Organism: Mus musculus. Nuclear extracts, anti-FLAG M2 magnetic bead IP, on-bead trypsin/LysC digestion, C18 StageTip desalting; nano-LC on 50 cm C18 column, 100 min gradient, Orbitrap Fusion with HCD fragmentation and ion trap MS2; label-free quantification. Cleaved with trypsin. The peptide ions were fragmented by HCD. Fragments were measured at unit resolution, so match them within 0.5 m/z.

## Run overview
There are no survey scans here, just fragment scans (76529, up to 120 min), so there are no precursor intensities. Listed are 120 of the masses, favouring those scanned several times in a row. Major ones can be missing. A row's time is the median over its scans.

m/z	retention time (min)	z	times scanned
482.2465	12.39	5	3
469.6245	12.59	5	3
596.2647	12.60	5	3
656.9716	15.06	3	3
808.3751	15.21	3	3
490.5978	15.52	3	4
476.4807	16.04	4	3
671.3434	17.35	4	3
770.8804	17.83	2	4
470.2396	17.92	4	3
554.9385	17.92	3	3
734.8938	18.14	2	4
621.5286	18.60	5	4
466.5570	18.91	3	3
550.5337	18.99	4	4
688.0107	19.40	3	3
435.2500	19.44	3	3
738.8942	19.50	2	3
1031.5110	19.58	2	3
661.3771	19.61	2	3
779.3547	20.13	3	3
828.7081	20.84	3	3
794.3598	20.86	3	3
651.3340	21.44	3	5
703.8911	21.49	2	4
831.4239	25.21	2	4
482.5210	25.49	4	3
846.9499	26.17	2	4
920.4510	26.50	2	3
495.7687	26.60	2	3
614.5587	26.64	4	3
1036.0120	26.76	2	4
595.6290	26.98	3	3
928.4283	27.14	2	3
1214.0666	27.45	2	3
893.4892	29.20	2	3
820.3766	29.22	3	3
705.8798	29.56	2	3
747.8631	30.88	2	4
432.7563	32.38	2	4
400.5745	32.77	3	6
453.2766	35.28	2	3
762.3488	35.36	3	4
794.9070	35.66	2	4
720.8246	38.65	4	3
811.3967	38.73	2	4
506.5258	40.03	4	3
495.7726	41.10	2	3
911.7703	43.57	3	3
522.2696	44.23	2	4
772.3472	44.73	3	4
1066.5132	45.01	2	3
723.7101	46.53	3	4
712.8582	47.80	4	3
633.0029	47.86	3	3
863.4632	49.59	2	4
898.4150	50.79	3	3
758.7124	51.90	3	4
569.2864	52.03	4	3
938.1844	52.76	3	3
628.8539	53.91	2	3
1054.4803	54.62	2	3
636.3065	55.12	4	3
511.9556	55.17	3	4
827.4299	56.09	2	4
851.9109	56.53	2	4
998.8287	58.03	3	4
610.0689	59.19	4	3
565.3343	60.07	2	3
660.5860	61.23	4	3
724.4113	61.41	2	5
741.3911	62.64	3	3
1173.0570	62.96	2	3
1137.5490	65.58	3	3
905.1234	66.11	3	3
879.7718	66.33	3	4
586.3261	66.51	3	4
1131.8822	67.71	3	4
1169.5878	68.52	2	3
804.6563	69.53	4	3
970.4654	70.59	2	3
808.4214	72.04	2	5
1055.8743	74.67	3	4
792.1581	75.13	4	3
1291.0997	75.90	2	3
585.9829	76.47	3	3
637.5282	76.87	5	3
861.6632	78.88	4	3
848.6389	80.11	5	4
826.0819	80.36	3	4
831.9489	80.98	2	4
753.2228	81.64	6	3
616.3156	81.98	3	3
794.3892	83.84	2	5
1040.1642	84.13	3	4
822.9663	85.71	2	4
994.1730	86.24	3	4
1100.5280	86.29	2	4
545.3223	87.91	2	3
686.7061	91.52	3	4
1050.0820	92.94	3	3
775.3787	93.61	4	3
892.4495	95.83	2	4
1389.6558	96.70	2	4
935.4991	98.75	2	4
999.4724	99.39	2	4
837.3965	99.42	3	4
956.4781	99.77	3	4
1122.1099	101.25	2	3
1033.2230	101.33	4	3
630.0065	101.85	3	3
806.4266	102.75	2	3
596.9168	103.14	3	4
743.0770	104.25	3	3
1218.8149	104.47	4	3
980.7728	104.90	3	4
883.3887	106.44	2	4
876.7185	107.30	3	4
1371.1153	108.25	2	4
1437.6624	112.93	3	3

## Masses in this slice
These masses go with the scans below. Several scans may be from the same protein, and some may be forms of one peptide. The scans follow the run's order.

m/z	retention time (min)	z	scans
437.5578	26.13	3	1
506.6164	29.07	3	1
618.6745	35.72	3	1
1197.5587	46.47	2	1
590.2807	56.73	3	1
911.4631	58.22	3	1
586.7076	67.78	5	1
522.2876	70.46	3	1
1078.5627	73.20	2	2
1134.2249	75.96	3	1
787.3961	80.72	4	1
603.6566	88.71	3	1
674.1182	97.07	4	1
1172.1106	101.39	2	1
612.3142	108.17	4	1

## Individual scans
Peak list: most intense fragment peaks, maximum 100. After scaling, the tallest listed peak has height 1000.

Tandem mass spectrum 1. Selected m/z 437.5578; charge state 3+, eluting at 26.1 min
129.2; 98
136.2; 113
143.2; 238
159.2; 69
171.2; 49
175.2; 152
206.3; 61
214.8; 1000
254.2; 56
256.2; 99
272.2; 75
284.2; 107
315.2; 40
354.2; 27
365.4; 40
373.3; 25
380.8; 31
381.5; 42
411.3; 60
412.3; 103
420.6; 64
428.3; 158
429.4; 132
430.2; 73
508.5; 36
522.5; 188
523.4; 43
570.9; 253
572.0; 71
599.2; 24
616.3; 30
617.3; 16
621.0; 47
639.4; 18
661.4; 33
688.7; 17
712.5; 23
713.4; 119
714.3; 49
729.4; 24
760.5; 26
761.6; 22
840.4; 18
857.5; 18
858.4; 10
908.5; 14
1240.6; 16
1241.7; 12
Peptide candidates:
- GLPWQGEDPRR: 0.99
Explained peaks:
y3^2+: 214.8
y9^2+: 570.9
a2: 143.2
y8^2+: 522.5
y3: 428.3
y1: 175.2
y4^2+: 272.2
imm. W: 159.2
y3-NH3: 411.3
b2: 171.2
y6^2+: 365.4
y6: 729.4
y6-NH3: 712.5
b6: 639.4
y7: 857.5
y7 iso1: 858.4

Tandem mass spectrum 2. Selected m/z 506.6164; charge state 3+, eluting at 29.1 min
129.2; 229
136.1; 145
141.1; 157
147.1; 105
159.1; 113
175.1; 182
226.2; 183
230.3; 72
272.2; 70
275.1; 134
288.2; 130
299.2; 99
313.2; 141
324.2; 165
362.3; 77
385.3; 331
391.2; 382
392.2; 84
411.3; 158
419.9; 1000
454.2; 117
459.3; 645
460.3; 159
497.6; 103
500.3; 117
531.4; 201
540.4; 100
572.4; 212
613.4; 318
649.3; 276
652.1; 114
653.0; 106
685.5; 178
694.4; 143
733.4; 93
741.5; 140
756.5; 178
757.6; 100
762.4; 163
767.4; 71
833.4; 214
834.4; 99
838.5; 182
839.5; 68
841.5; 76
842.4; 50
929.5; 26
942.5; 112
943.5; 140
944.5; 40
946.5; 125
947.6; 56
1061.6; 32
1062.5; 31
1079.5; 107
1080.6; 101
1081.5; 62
Peptide candidates:
- RVC(diox)EEIAIIPSKK: 0.70
Explained peaks:
y4: 459.3
b3: 391.2
b11-H2O^2+: 613.4
b5: 649.3
b7: 833.4
y5: 572.4
y7: 756.5
y6: 685.5
b6: 762.4
y4 iso1: 460.3
y2: 275.1
b8: 946.5
y1: 147.1
y7 iso1: 757.6
b7 iso1: 834.4
b3 iso1: 392.2
y3: 362.3
y4^2+: 230.3
b8 iso1: 947.6
b8-NH3: 929.5

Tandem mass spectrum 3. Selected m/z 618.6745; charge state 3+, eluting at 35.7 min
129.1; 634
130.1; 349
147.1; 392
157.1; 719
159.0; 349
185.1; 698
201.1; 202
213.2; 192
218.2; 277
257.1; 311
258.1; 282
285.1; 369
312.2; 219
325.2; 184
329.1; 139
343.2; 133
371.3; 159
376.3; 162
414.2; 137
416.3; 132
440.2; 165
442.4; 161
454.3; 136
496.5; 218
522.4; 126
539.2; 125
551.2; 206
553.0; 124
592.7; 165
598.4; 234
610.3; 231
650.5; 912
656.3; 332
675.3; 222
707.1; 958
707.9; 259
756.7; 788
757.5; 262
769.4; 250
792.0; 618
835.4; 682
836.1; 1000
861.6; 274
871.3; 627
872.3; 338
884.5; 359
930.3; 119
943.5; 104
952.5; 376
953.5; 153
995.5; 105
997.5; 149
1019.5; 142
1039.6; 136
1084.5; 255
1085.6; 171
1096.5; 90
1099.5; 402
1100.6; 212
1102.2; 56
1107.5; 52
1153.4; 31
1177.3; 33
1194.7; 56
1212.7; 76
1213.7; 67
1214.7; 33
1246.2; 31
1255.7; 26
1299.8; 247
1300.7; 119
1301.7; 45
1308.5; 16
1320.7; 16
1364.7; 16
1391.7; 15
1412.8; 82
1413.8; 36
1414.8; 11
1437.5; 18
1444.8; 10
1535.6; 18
Peptide candidates:
- LASAVLSQSLDLSEKHR: 0.99
Explained peaks:
y12^2+: 707.1
y11^2+: 650.5
y13^2+: 756.7
a2 or y1-H2O: 157.1
b2: 185.1
y15^2+: 835.4
y16^2+: 871.3
y14^2+: 792.0
y4^2+: 285.1
y7: 884.5
y5: 656.3
y9: 1084.5
y6: 769.4
y11: 1299.8
y2: 312.2
b4-H2O: 325.2
y3: 440.2
b5: 442.4
y8: 997.5
a5: 414.2
b4: 343.2
y11 iso1: 1300.7
y12: 1412.8
y10: 1212.7
y10 iso1: 1213.7
y10-H2O: 1194.7
y12 iso1: 1413.8
b14: 1414.8

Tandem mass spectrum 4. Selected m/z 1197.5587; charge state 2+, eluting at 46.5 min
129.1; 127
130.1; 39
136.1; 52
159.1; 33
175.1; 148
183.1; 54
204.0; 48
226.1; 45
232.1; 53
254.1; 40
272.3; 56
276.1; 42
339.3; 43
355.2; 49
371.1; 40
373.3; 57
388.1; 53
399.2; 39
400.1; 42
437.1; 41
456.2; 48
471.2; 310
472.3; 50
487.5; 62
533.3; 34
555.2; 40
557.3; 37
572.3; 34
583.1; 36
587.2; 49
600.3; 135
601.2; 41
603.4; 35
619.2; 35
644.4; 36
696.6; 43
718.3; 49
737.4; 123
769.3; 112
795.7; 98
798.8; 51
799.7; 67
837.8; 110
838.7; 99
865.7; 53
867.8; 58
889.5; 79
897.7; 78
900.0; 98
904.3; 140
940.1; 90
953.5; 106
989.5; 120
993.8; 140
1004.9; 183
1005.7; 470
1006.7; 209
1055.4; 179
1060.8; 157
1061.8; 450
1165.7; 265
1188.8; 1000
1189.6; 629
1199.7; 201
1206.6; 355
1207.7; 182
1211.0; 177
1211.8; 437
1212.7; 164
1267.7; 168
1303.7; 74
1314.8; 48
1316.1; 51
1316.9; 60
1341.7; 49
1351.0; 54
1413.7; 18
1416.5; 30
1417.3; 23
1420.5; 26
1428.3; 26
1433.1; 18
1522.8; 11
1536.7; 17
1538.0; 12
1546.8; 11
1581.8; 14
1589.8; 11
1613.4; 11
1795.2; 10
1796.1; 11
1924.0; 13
Peptide candidates:
- RAQDEHPQEDGYYFLLQER: 0.90
Explained peaks:
b10: 1206.6
b4: 471.2
b10 iso1: 1207.7
y1: 175.1
b5: 600.3
a1: 129.1
b6: 737.4
y15-H2O^2+: 953.5
b13^2+: 795.7
y10: 1303.7
imm. Y: 136.1
b4 iso1: 472.3
b3-NH3: 339.3
b5 iso1: 601.2
b5-NH3: 583.1
a5: 572.3
y15: 1924.0
b13: 1589.8

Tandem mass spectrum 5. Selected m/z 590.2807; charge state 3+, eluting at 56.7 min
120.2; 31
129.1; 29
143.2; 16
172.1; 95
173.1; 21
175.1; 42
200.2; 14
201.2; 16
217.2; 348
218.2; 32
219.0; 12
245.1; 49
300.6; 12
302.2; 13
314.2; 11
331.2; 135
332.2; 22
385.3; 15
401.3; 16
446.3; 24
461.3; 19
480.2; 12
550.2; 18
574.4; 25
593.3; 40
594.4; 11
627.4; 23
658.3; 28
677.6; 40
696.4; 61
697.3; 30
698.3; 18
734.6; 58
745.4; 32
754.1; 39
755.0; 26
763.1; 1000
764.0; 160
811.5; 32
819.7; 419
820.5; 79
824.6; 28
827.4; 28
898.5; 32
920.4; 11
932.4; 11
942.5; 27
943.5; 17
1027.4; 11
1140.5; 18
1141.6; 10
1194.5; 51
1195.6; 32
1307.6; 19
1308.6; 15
Peptide candidates:
- MLGNGRLEAMCFDGVR: 0.99
Explained peaks:
y14^2+: 763.1
y15^2+: 819.7
a2: 217.2
y3: 331.2
y6: 696.4
y13^2+: 734.6
b2: 245.1
y1: 175.1
y12^2+: 677.6
y5: 593.3
y8: 898.5
imm. F: 120.2
y6 iso1: 697.3
y7: 827.4
b9: 942.5
y4: 446.3
y10: 1140.5
b9 iso1: 943.5
b3: 302.2
y9: 1027.4
y5 iso1: 594.4
y10 iso1: 1141.6

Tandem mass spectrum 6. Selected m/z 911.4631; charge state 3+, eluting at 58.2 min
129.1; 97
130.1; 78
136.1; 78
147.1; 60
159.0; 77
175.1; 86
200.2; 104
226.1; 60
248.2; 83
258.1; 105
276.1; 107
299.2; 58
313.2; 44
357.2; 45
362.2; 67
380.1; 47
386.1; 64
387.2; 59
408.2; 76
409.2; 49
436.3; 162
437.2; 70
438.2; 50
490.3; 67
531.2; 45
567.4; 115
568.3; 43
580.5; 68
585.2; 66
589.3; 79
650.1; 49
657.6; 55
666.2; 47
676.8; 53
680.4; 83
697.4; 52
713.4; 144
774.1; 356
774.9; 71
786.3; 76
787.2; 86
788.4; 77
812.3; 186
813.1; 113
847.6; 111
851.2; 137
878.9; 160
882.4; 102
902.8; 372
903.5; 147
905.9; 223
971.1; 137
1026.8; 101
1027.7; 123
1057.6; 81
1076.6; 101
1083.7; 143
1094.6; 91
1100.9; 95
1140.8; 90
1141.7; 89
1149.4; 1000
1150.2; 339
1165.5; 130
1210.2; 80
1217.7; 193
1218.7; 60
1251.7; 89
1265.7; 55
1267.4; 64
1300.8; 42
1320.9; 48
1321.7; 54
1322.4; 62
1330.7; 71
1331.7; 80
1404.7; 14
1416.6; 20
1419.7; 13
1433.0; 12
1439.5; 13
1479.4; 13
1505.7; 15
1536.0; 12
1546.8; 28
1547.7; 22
Peptide candidates:
- AQVHPSSVNRDLQTYGWLLYQEK: 0.99
Explained peaks:
y19^2+: 1149.4
parent-H2O^3+: 905.9
y20^2+: 1217.7
y20^3+: 812.3
b4: 436.3
b9-NH3: 903.5
b19^2+: 1083.7
b20^2+: 1165.5
y4: 567.4
y2: 276.1
y2-H2O or b5-H2O^2+: 258.1
b2: 200.2
b10: 1076.6
y1-H2O: 129.1
y18^2+: 1100.9
y5: 680.4
y22^2+: 1331.7
imm. Y: 136.1
imm. W: 159.0
a4: 408.2
y7^2+: 490.3
y21^2+: 1267.4
y1: 147.1
b3: 299.2
y4 iso1: 568.3
y10: 1300.8

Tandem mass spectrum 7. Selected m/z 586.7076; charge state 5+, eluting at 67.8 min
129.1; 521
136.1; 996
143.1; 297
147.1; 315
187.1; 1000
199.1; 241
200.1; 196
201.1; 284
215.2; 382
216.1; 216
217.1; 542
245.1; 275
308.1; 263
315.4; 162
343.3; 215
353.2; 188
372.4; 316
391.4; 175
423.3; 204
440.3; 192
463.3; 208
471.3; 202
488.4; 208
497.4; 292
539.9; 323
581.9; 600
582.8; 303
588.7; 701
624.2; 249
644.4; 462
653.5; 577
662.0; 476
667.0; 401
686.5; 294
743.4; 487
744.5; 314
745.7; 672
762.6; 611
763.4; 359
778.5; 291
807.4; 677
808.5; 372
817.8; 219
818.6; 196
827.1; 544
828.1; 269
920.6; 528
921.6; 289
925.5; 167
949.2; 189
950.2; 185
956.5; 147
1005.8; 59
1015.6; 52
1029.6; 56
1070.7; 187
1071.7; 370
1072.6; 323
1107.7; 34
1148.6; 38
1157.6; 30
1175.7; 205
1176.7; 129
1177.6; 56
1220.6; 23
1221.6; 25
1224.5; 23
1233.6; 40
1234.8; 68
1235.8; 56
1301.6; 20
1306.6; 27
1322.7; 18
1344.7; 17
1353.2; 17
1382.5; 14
Peptide candidates:
- KPTGLFYLLDEESNFPHATSHTLLAK: 0.99
Explained peaks:
imm. Y: 136.1
b7: 807.4
y14^2+: 762.6
y15^2+: 827.1
b8: 920.6
y1-H2O: 129.1
y12^2+: 662.0
b6: 644.4
b7 iso1: 808.5
y10^2+: 539.9
y1: 147.1
b5: 497.4
b8 iso1: 921.6
y2-NH3: 201.1
y11: 1175.7
y9^2+: 471.3
y17^2+: 949.2
y11 iso1: 1176.7
b22-H2O^2+: 1234.8
y18^2+: 1005.8
b9-H2O: 1015.6
b10: 1148.6
y11-H2O: 1157.6
y12: 1322.7

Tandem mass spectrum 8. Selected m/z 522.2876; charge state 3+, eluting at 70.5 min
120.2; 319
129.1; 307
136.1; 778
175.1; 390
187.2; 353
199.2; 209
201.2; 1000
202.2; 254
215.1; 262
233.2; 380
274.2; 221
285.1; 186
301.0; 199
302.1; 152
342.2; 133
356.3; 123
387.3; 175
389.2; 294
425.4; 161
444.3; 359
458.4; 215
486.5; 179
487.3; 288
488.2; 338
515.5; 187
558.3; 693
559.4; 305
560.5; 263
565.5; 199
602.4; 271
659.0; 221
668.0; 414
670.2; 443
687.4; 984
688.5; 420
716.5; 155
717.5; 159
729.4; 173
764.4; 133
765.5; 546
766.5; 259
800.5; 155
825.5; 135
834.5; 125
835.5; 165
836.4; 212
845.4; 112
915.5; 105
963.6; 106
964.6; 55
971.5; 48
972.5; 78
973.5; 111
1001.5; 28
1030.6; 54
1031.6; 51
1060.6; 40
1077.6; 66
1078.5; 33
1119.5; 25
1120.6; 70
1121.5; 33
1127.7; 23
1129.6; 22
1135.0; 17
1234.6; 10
Peptide candidates:
- FIQVNYLENGIVR: 0.99
Explained peaks:
y6: 687.4
imm. Y: 136.1
y5: 558.3
b6: 765.5
y6 iso1: 688.5
y1: 175.1
a2: 233.2
y4: 444.3
b4: 488.2
imm. F: 120.2
y5 iso1: 559.4
b3: 389.2
b5: 602.4
b6 iso1: 766.5
y2: 274.2
y3: 387.3
y7: 800.5
y8: 963.6
y9: 1077.6
y8 iso1: 964.6
y9-NH3: 1060.6
y9 iso1: 1078.5

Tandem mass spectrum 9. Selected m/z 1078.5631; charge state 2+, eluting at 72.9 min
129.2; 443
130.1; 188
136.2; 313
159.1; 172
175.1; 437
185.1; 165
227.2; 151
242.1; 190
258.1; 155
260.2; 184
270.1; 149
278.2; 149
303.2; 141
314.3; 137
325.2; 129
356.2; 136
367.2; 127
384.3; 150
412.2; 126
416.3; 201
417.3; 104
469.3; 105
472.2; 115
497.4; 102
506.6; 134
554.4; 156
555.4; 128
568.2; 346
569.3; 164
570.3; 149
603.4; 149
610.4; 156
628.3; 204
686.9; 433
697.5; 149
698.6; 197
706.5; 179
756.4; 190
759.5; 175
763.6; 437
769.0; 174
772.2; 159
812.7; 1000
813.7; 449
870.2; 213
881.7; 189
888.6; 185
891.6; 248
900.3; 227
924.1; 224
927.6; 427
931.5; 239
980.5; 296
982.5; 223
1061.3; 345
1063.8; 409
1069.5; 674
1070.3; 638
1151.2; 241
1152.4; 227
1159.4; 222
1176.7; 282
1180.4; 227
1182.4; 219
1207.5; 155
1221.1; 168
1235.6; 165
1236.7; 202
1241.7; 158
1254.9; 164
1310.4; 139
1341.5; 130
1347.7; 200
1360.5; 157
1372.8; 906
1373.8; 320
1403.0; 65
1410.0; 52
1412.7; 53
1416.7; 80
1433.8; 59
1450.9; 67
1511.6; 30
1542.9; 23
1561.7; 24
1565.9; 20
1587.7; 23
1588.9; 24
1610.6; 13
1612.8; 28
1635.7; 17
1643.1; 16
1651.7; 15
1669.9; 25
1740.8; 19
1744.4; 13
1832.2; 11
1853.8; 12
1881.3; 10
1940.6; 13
Peptide candidates:
- SPAQILISLESEERGELER: 0.90
- YFTSDGLPVGDLQPLHIQR: 0.10
More than one peptide fits the precursor and some of the fragments.
Explained peaks under the best match:
parent-H2O^2+: 1069.5
y1: 175.1
y7: 888.6
b7-NH3: 706.5
y6: 759.5
b2: 185.1
b6: 610.4
b4: 384.3
y5: 603.4
a4: 356.2
b4-NH3: 367.2
a5: 469.3
b5: 497.4
y12-NH3: 1416.7
y12: 1433.8

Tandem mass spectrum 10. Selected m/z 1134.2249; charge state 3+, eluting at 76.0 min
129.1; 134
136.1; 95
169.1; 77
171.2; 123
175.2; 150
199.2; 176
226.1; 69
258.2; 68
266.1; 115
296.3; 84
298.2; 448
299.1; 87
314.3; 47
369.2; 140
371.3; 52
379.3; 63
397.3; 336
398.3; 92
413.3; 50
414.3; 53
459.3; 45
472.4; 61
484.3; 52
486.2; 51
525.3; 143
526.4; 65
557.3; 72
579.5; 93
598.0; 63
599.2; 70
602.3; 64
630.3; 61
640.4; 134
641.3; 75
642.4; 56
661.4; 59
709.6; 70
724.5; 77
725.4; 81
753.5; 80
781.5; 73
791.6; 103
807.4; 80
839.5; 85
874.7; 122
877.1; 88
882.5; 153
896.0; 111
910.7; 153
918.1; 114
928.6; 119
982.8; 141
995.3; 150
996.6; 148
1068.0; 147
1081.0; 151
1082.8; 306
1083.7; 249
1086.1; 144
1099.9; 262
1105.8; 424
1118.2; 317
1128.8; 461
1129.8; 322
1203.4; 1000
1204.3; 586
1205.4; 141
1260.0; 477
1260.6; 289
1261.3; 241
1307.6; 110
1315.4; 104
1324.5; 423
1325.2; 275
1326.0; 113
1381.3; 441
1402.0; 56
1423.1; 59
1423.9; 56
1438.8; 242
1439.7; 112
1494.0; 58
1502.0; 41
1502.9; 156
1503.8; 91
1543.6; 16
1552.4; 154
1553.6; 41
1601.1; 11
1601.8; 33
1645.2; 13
Peptide candidates: unidentified

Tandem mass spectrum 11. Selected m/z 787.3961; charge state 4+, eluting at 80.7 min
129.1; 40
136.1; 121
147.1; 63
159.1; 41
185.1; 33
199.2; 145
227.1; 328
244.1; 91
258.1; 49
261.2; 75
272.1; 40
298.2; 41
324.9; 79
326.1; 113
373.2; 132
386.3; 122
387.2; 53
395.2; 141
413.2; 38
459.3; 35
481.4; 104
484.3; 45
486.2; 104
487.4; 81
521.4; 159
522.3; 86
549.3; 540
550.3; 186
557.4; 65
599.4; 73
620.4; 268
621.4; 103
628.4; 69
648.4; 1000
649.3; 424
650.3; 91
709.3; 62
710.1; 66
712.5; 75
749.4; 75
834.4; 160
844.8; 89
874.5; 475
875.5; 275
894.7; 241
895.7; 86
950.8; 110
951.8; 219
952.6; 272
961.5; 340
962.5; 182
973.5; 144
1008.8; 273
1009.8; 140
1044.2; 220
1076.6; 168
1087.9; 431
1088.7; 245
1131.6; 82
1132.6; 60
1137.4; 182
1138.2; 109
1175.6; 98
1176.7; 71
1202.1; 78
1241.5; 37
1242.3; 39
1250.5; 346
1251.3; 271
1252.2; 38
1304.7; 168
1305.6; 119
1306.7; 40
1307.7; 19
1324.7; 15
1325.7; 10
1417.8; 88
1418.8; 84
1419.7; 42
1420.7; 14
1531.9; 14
Peptide candidates:
- RDNYVPEVSALDQEIIEVDPDTKEMLK: 0.99
Explained peaks:
b5 or y5: 648.4
b4: 549.3
b7: 874.5
y19^2+: 1087.9
y22^2+ or b22^2+: 1250.5
y8: 961.5
b7 iso1: 875.5
y17^2+: 1008.8
a5: 620.4
y15^2+: 894.7
y18^2+: 1044.2
y16^2+: 951.8
b4 iso1: 550.3
y8 iso1: 962.5
y20^2+: 1137.4
y11: 1304.7
y9: 1076.6
b8: 973.5
b6^2+ or y3-H2O: 373.2
b3: 386.3
imm. Y: 136.1
y11 iso1: 1305.6
y8^2+: 481.4
y10: 1175.6
a2: 244.1
y12: 1417.8
y12 iso1: 1418.8
b10: 1131.6
y6: 749.4
y10 iso1: 1176.7
y1: 147.1
b10 iso1: 1132.6
b2: 272.1

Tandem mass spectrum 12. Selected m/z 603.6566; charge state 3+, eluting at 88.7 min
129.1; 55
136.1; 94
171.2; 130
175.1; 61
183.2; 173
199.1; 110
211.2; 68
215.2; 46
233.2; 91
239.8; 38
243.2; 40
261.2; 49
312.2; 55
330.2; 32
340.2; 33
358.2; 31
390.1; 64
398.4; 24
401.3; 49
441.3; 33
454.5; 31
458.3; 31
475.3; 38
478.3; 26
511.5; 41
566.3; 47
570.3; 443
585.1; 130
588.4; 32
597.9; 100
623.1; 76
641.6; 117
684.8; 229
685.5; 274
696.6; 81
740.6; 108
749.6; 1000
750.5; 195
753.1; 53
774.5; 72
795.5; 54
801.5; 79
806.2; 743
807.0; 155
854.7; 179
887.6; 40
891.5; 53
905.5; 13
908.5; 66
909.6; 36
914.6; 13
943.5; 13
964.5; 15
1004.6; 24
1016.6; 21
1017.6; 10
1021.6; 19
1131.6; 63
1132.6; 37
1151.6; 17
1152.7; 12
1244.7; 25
Peptide candidates:
- TPIESLFIEATERFR: 0.99
Explained peaks:
y12^2+: 749.6
y13^2+: 806.2
y14^3+: 570.3
y11^2+: 684.8
y14^2+: 854.7
y9^2+: 585.1
a2: 171.2
y10^2+ or b6: 641.6
b2: 199.1
y12-H2O^2+: 740.6
parent-H2O^3+: 597.9
y7: 908.5
y1: 175.1
b3: 312.2
y7-NH3: 891.5
y8^2+: 511.5
y3^2+: 239.8
y7 iso1: 909.6
b4: 441.3
y3: 478.3
y8-NH3: 1004.6
y8: 1021.6

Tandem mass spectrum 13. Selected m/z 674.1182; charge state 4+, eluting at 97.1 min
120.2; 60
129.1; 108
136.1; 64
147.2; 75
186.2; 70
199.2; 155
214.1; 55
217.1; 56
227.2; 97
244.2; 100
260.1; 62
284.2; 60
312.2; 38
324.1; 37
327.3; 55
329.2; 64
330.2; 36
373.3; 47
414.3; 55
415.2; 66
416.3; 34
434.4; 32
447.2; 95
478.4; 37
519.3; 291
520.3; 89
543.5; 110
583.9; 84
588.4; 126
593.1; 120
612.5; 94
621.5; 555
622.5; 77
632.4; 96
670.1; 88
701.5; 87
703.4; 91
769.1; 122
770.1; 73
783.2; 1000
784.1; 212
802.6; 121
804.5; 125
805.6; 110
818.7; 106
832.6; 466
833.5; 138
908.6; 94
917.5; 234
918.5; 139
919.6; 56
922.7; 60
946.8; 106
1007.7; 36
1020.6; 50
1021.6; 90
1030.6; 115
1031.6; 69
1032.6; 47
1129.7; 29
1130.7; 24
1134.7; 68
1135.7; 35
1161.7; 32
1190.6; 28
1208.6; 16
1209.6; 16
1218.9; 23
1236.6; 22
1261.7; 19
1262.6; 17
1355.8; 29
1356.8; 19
Peptide candidates:
- RATGRDEGLEVGPPEVLDTLSQLLK: 0.99
Explained peaks:
b15^2+: 783.2
b12^2+: 621.5
b16^2+: 832.6
y8: 917.5
y8 iso1: 918.5
y5: 588.4
y7: 802.6
b11^2+ or b17^3+: 593.1
y9: 1030.6
b10^2+: 543.5
a1 or y1-H2O: 129.1
b18^2+: 946.8
b13^3+: 447.2
b12-H2O^2+: 612.5
y6: 701.5
y1: 147.2
y9 iso1: 1031.6
y2: 260.1
y3: 373.3
b3-NH3: 312.2
y12: 1355.8
y10: 1129.7
y10 iso1: 1130.7
y12 iso1: 1356.8

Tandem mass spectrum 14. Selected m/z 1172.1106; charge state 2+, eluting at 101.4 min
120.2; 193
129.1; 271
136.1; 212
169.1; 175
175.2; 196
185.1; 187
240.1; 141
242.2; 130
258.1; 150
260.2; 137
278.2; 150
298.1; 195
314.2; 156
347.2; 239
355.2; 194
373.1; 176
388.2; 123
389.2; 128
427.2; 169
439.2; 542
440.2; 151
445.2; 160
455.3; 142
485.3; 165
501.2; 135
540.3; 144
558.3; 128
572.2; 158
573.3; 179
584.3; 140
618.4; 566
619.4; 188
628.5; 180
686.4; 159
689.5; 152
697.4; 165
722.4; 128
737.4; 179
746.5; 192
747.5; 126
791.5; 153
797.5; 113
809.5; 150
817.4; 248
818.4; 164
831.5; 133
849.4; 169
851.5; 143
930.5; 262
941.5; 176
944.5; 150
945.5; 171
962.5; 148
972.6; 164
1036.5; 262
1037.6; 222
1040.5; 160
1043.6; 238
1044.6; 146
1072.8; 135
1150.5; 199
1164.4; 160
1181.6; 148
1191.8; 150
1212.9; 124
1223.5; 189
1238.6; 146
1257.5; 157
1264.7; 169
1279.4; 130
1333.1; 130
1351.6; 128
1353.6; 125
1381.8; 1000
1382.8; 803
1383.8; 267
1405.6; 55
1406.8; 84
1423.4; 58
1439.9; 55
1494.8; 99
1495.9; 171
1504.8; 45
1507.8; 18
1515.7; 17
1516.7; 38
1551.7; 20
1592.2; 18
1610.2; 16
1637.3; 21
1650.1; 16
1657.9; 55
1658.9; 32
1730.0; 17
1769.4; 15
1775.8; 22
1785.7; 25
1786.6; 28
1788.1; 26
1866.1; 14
Peptide candidates:
- NADGSIQYLPIQLLAQPTAACR: 0.99
Explained peaks:
y13: 1381.8
y13 iso1: 1382.8
y6: 618.4
y9: 930.5
y8: 817.4
y10: 1043.6
imm. Y: 136.1
y1: 175.2
y7: 746.5
y6 iso1: 619.4
b2-NH3: 169.1
b9-NH3: 945.5
b5-H2O: 427.2
b8: 849.4
y8 iso1: 818.4
b5: 445.2
b7: 686.4
b9-H2O: 944.5
y2: 278.2
b9: 962.5
y10 iso1: 1044.6
b6-H2O: 540.3
y2-H2O: 260.2
b8-H2O: 831.5
b6: 558.3
y14: 1494.8
y15: 1657.9
y15 iso1: 1658.9

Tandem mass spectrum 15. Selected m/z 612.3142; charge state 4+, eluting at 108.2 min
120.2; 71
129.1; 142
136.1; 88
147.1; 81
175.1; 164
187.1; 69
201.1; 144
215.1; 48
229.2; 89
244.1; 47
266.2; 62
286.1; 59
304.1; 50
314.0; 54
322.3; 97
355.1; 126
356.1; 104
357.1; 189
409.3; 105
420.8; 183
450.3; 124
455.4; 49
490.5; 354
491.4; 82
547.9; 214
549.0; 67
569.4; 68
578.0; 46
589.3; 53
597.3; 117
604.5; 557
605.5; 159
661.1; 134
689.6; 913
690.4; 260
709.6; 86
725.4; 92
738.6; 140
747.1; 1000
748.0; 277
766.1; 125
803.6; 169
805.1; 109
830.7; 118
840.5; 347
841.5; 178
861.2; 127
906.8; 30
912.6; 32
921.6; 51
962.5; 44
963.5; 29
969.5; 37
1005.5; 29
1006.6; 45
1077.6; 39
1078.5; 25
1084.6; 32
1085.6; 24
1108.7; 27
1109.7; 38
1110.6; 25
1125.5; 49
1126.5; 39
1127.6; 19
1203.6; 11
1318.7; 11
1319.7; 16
Peptide candidates:
- ALHQFGADLDGLLDWLRDAYR as its M+1 isotope: 0.99
Explained peaks:
y12^2+: 747.1
y11^2+: 689.6
y9^2+: 604.5
y7^2+: 490.5
b8: 840.5
y8^2+: 547.9
b8^2+: 420.8
b8 iso1: 841.5
y13^2+: 803.6
y1: 175.1
y10^2+: 661.1
y14^2+: 861.2
b4: 450.3
b5: 597.3
y3: 409.3
b3: 322.3
b7: 725.4
imm. Y: 136.1
imm. F: 120.2
a5: 569.4
b3-H2O: 304.1
b11: 1125.5
y7-NH3: 962.5
y8-NH3: 1077.6
b11 iso1: 1126.5
y7-NH3 iso1: 963.5
y8-NH3 iso1: 1078.5

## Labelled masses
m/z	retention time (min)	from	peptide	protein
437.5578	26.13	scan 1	GLPWQGEDPRR	Myo9b
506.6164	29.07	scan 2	RVC(diox)EEIAIIPSKK (uncertain)	Rps17, if the peptide is right
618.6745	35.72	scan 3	LASAVLSQSLDLSEKHR	Myo9b
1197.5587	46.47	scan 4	RAQDEHPQEDGYYFLLQER	Myo9b
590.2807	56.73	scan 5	MLGNGRLEAMCFDGVR	Eif1a
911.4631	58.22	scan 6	AQVHPSSVNRDLQTYGWLLYQEK	Dhx29
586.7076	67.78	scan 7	KPTGLFYLLDEESNFPHATSHTLLAK	Myo9b
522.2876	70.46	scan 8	FIQVNYLENGIVR	Myo9b
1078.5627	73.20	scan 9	SPAQILISLESEERGELER	Dmd
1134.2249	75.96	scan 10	not assigned	-
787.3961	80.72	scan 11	RDNYVPEVSALDQEIIEVDPDTKEMLK	Rps17
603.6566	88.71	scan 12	TPIESLFIEATERFR	Myo9b
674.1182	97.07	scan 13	RATGRDEGLEVGPPEVLDTLSQLLK	Myo9b
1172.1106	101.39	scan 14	NADGSIQYLPIQLLAQPTAACR	Myo9b
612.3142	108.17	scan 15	ALHQFGADLDGLLDWLRDAYR as its M+1 isotope	Sptbn4

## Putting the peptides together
- Scans 1, 3, 4, 7, 8, 12, 13 and 14: 8 peptides of Unconventional myosin-IXb (Myo9b, Q9QY06). These scans cover residues 94-134, 299-311, 419-443, 585-610, 752-762, 1294-1310 and 1489-1503 of its 2114 residues.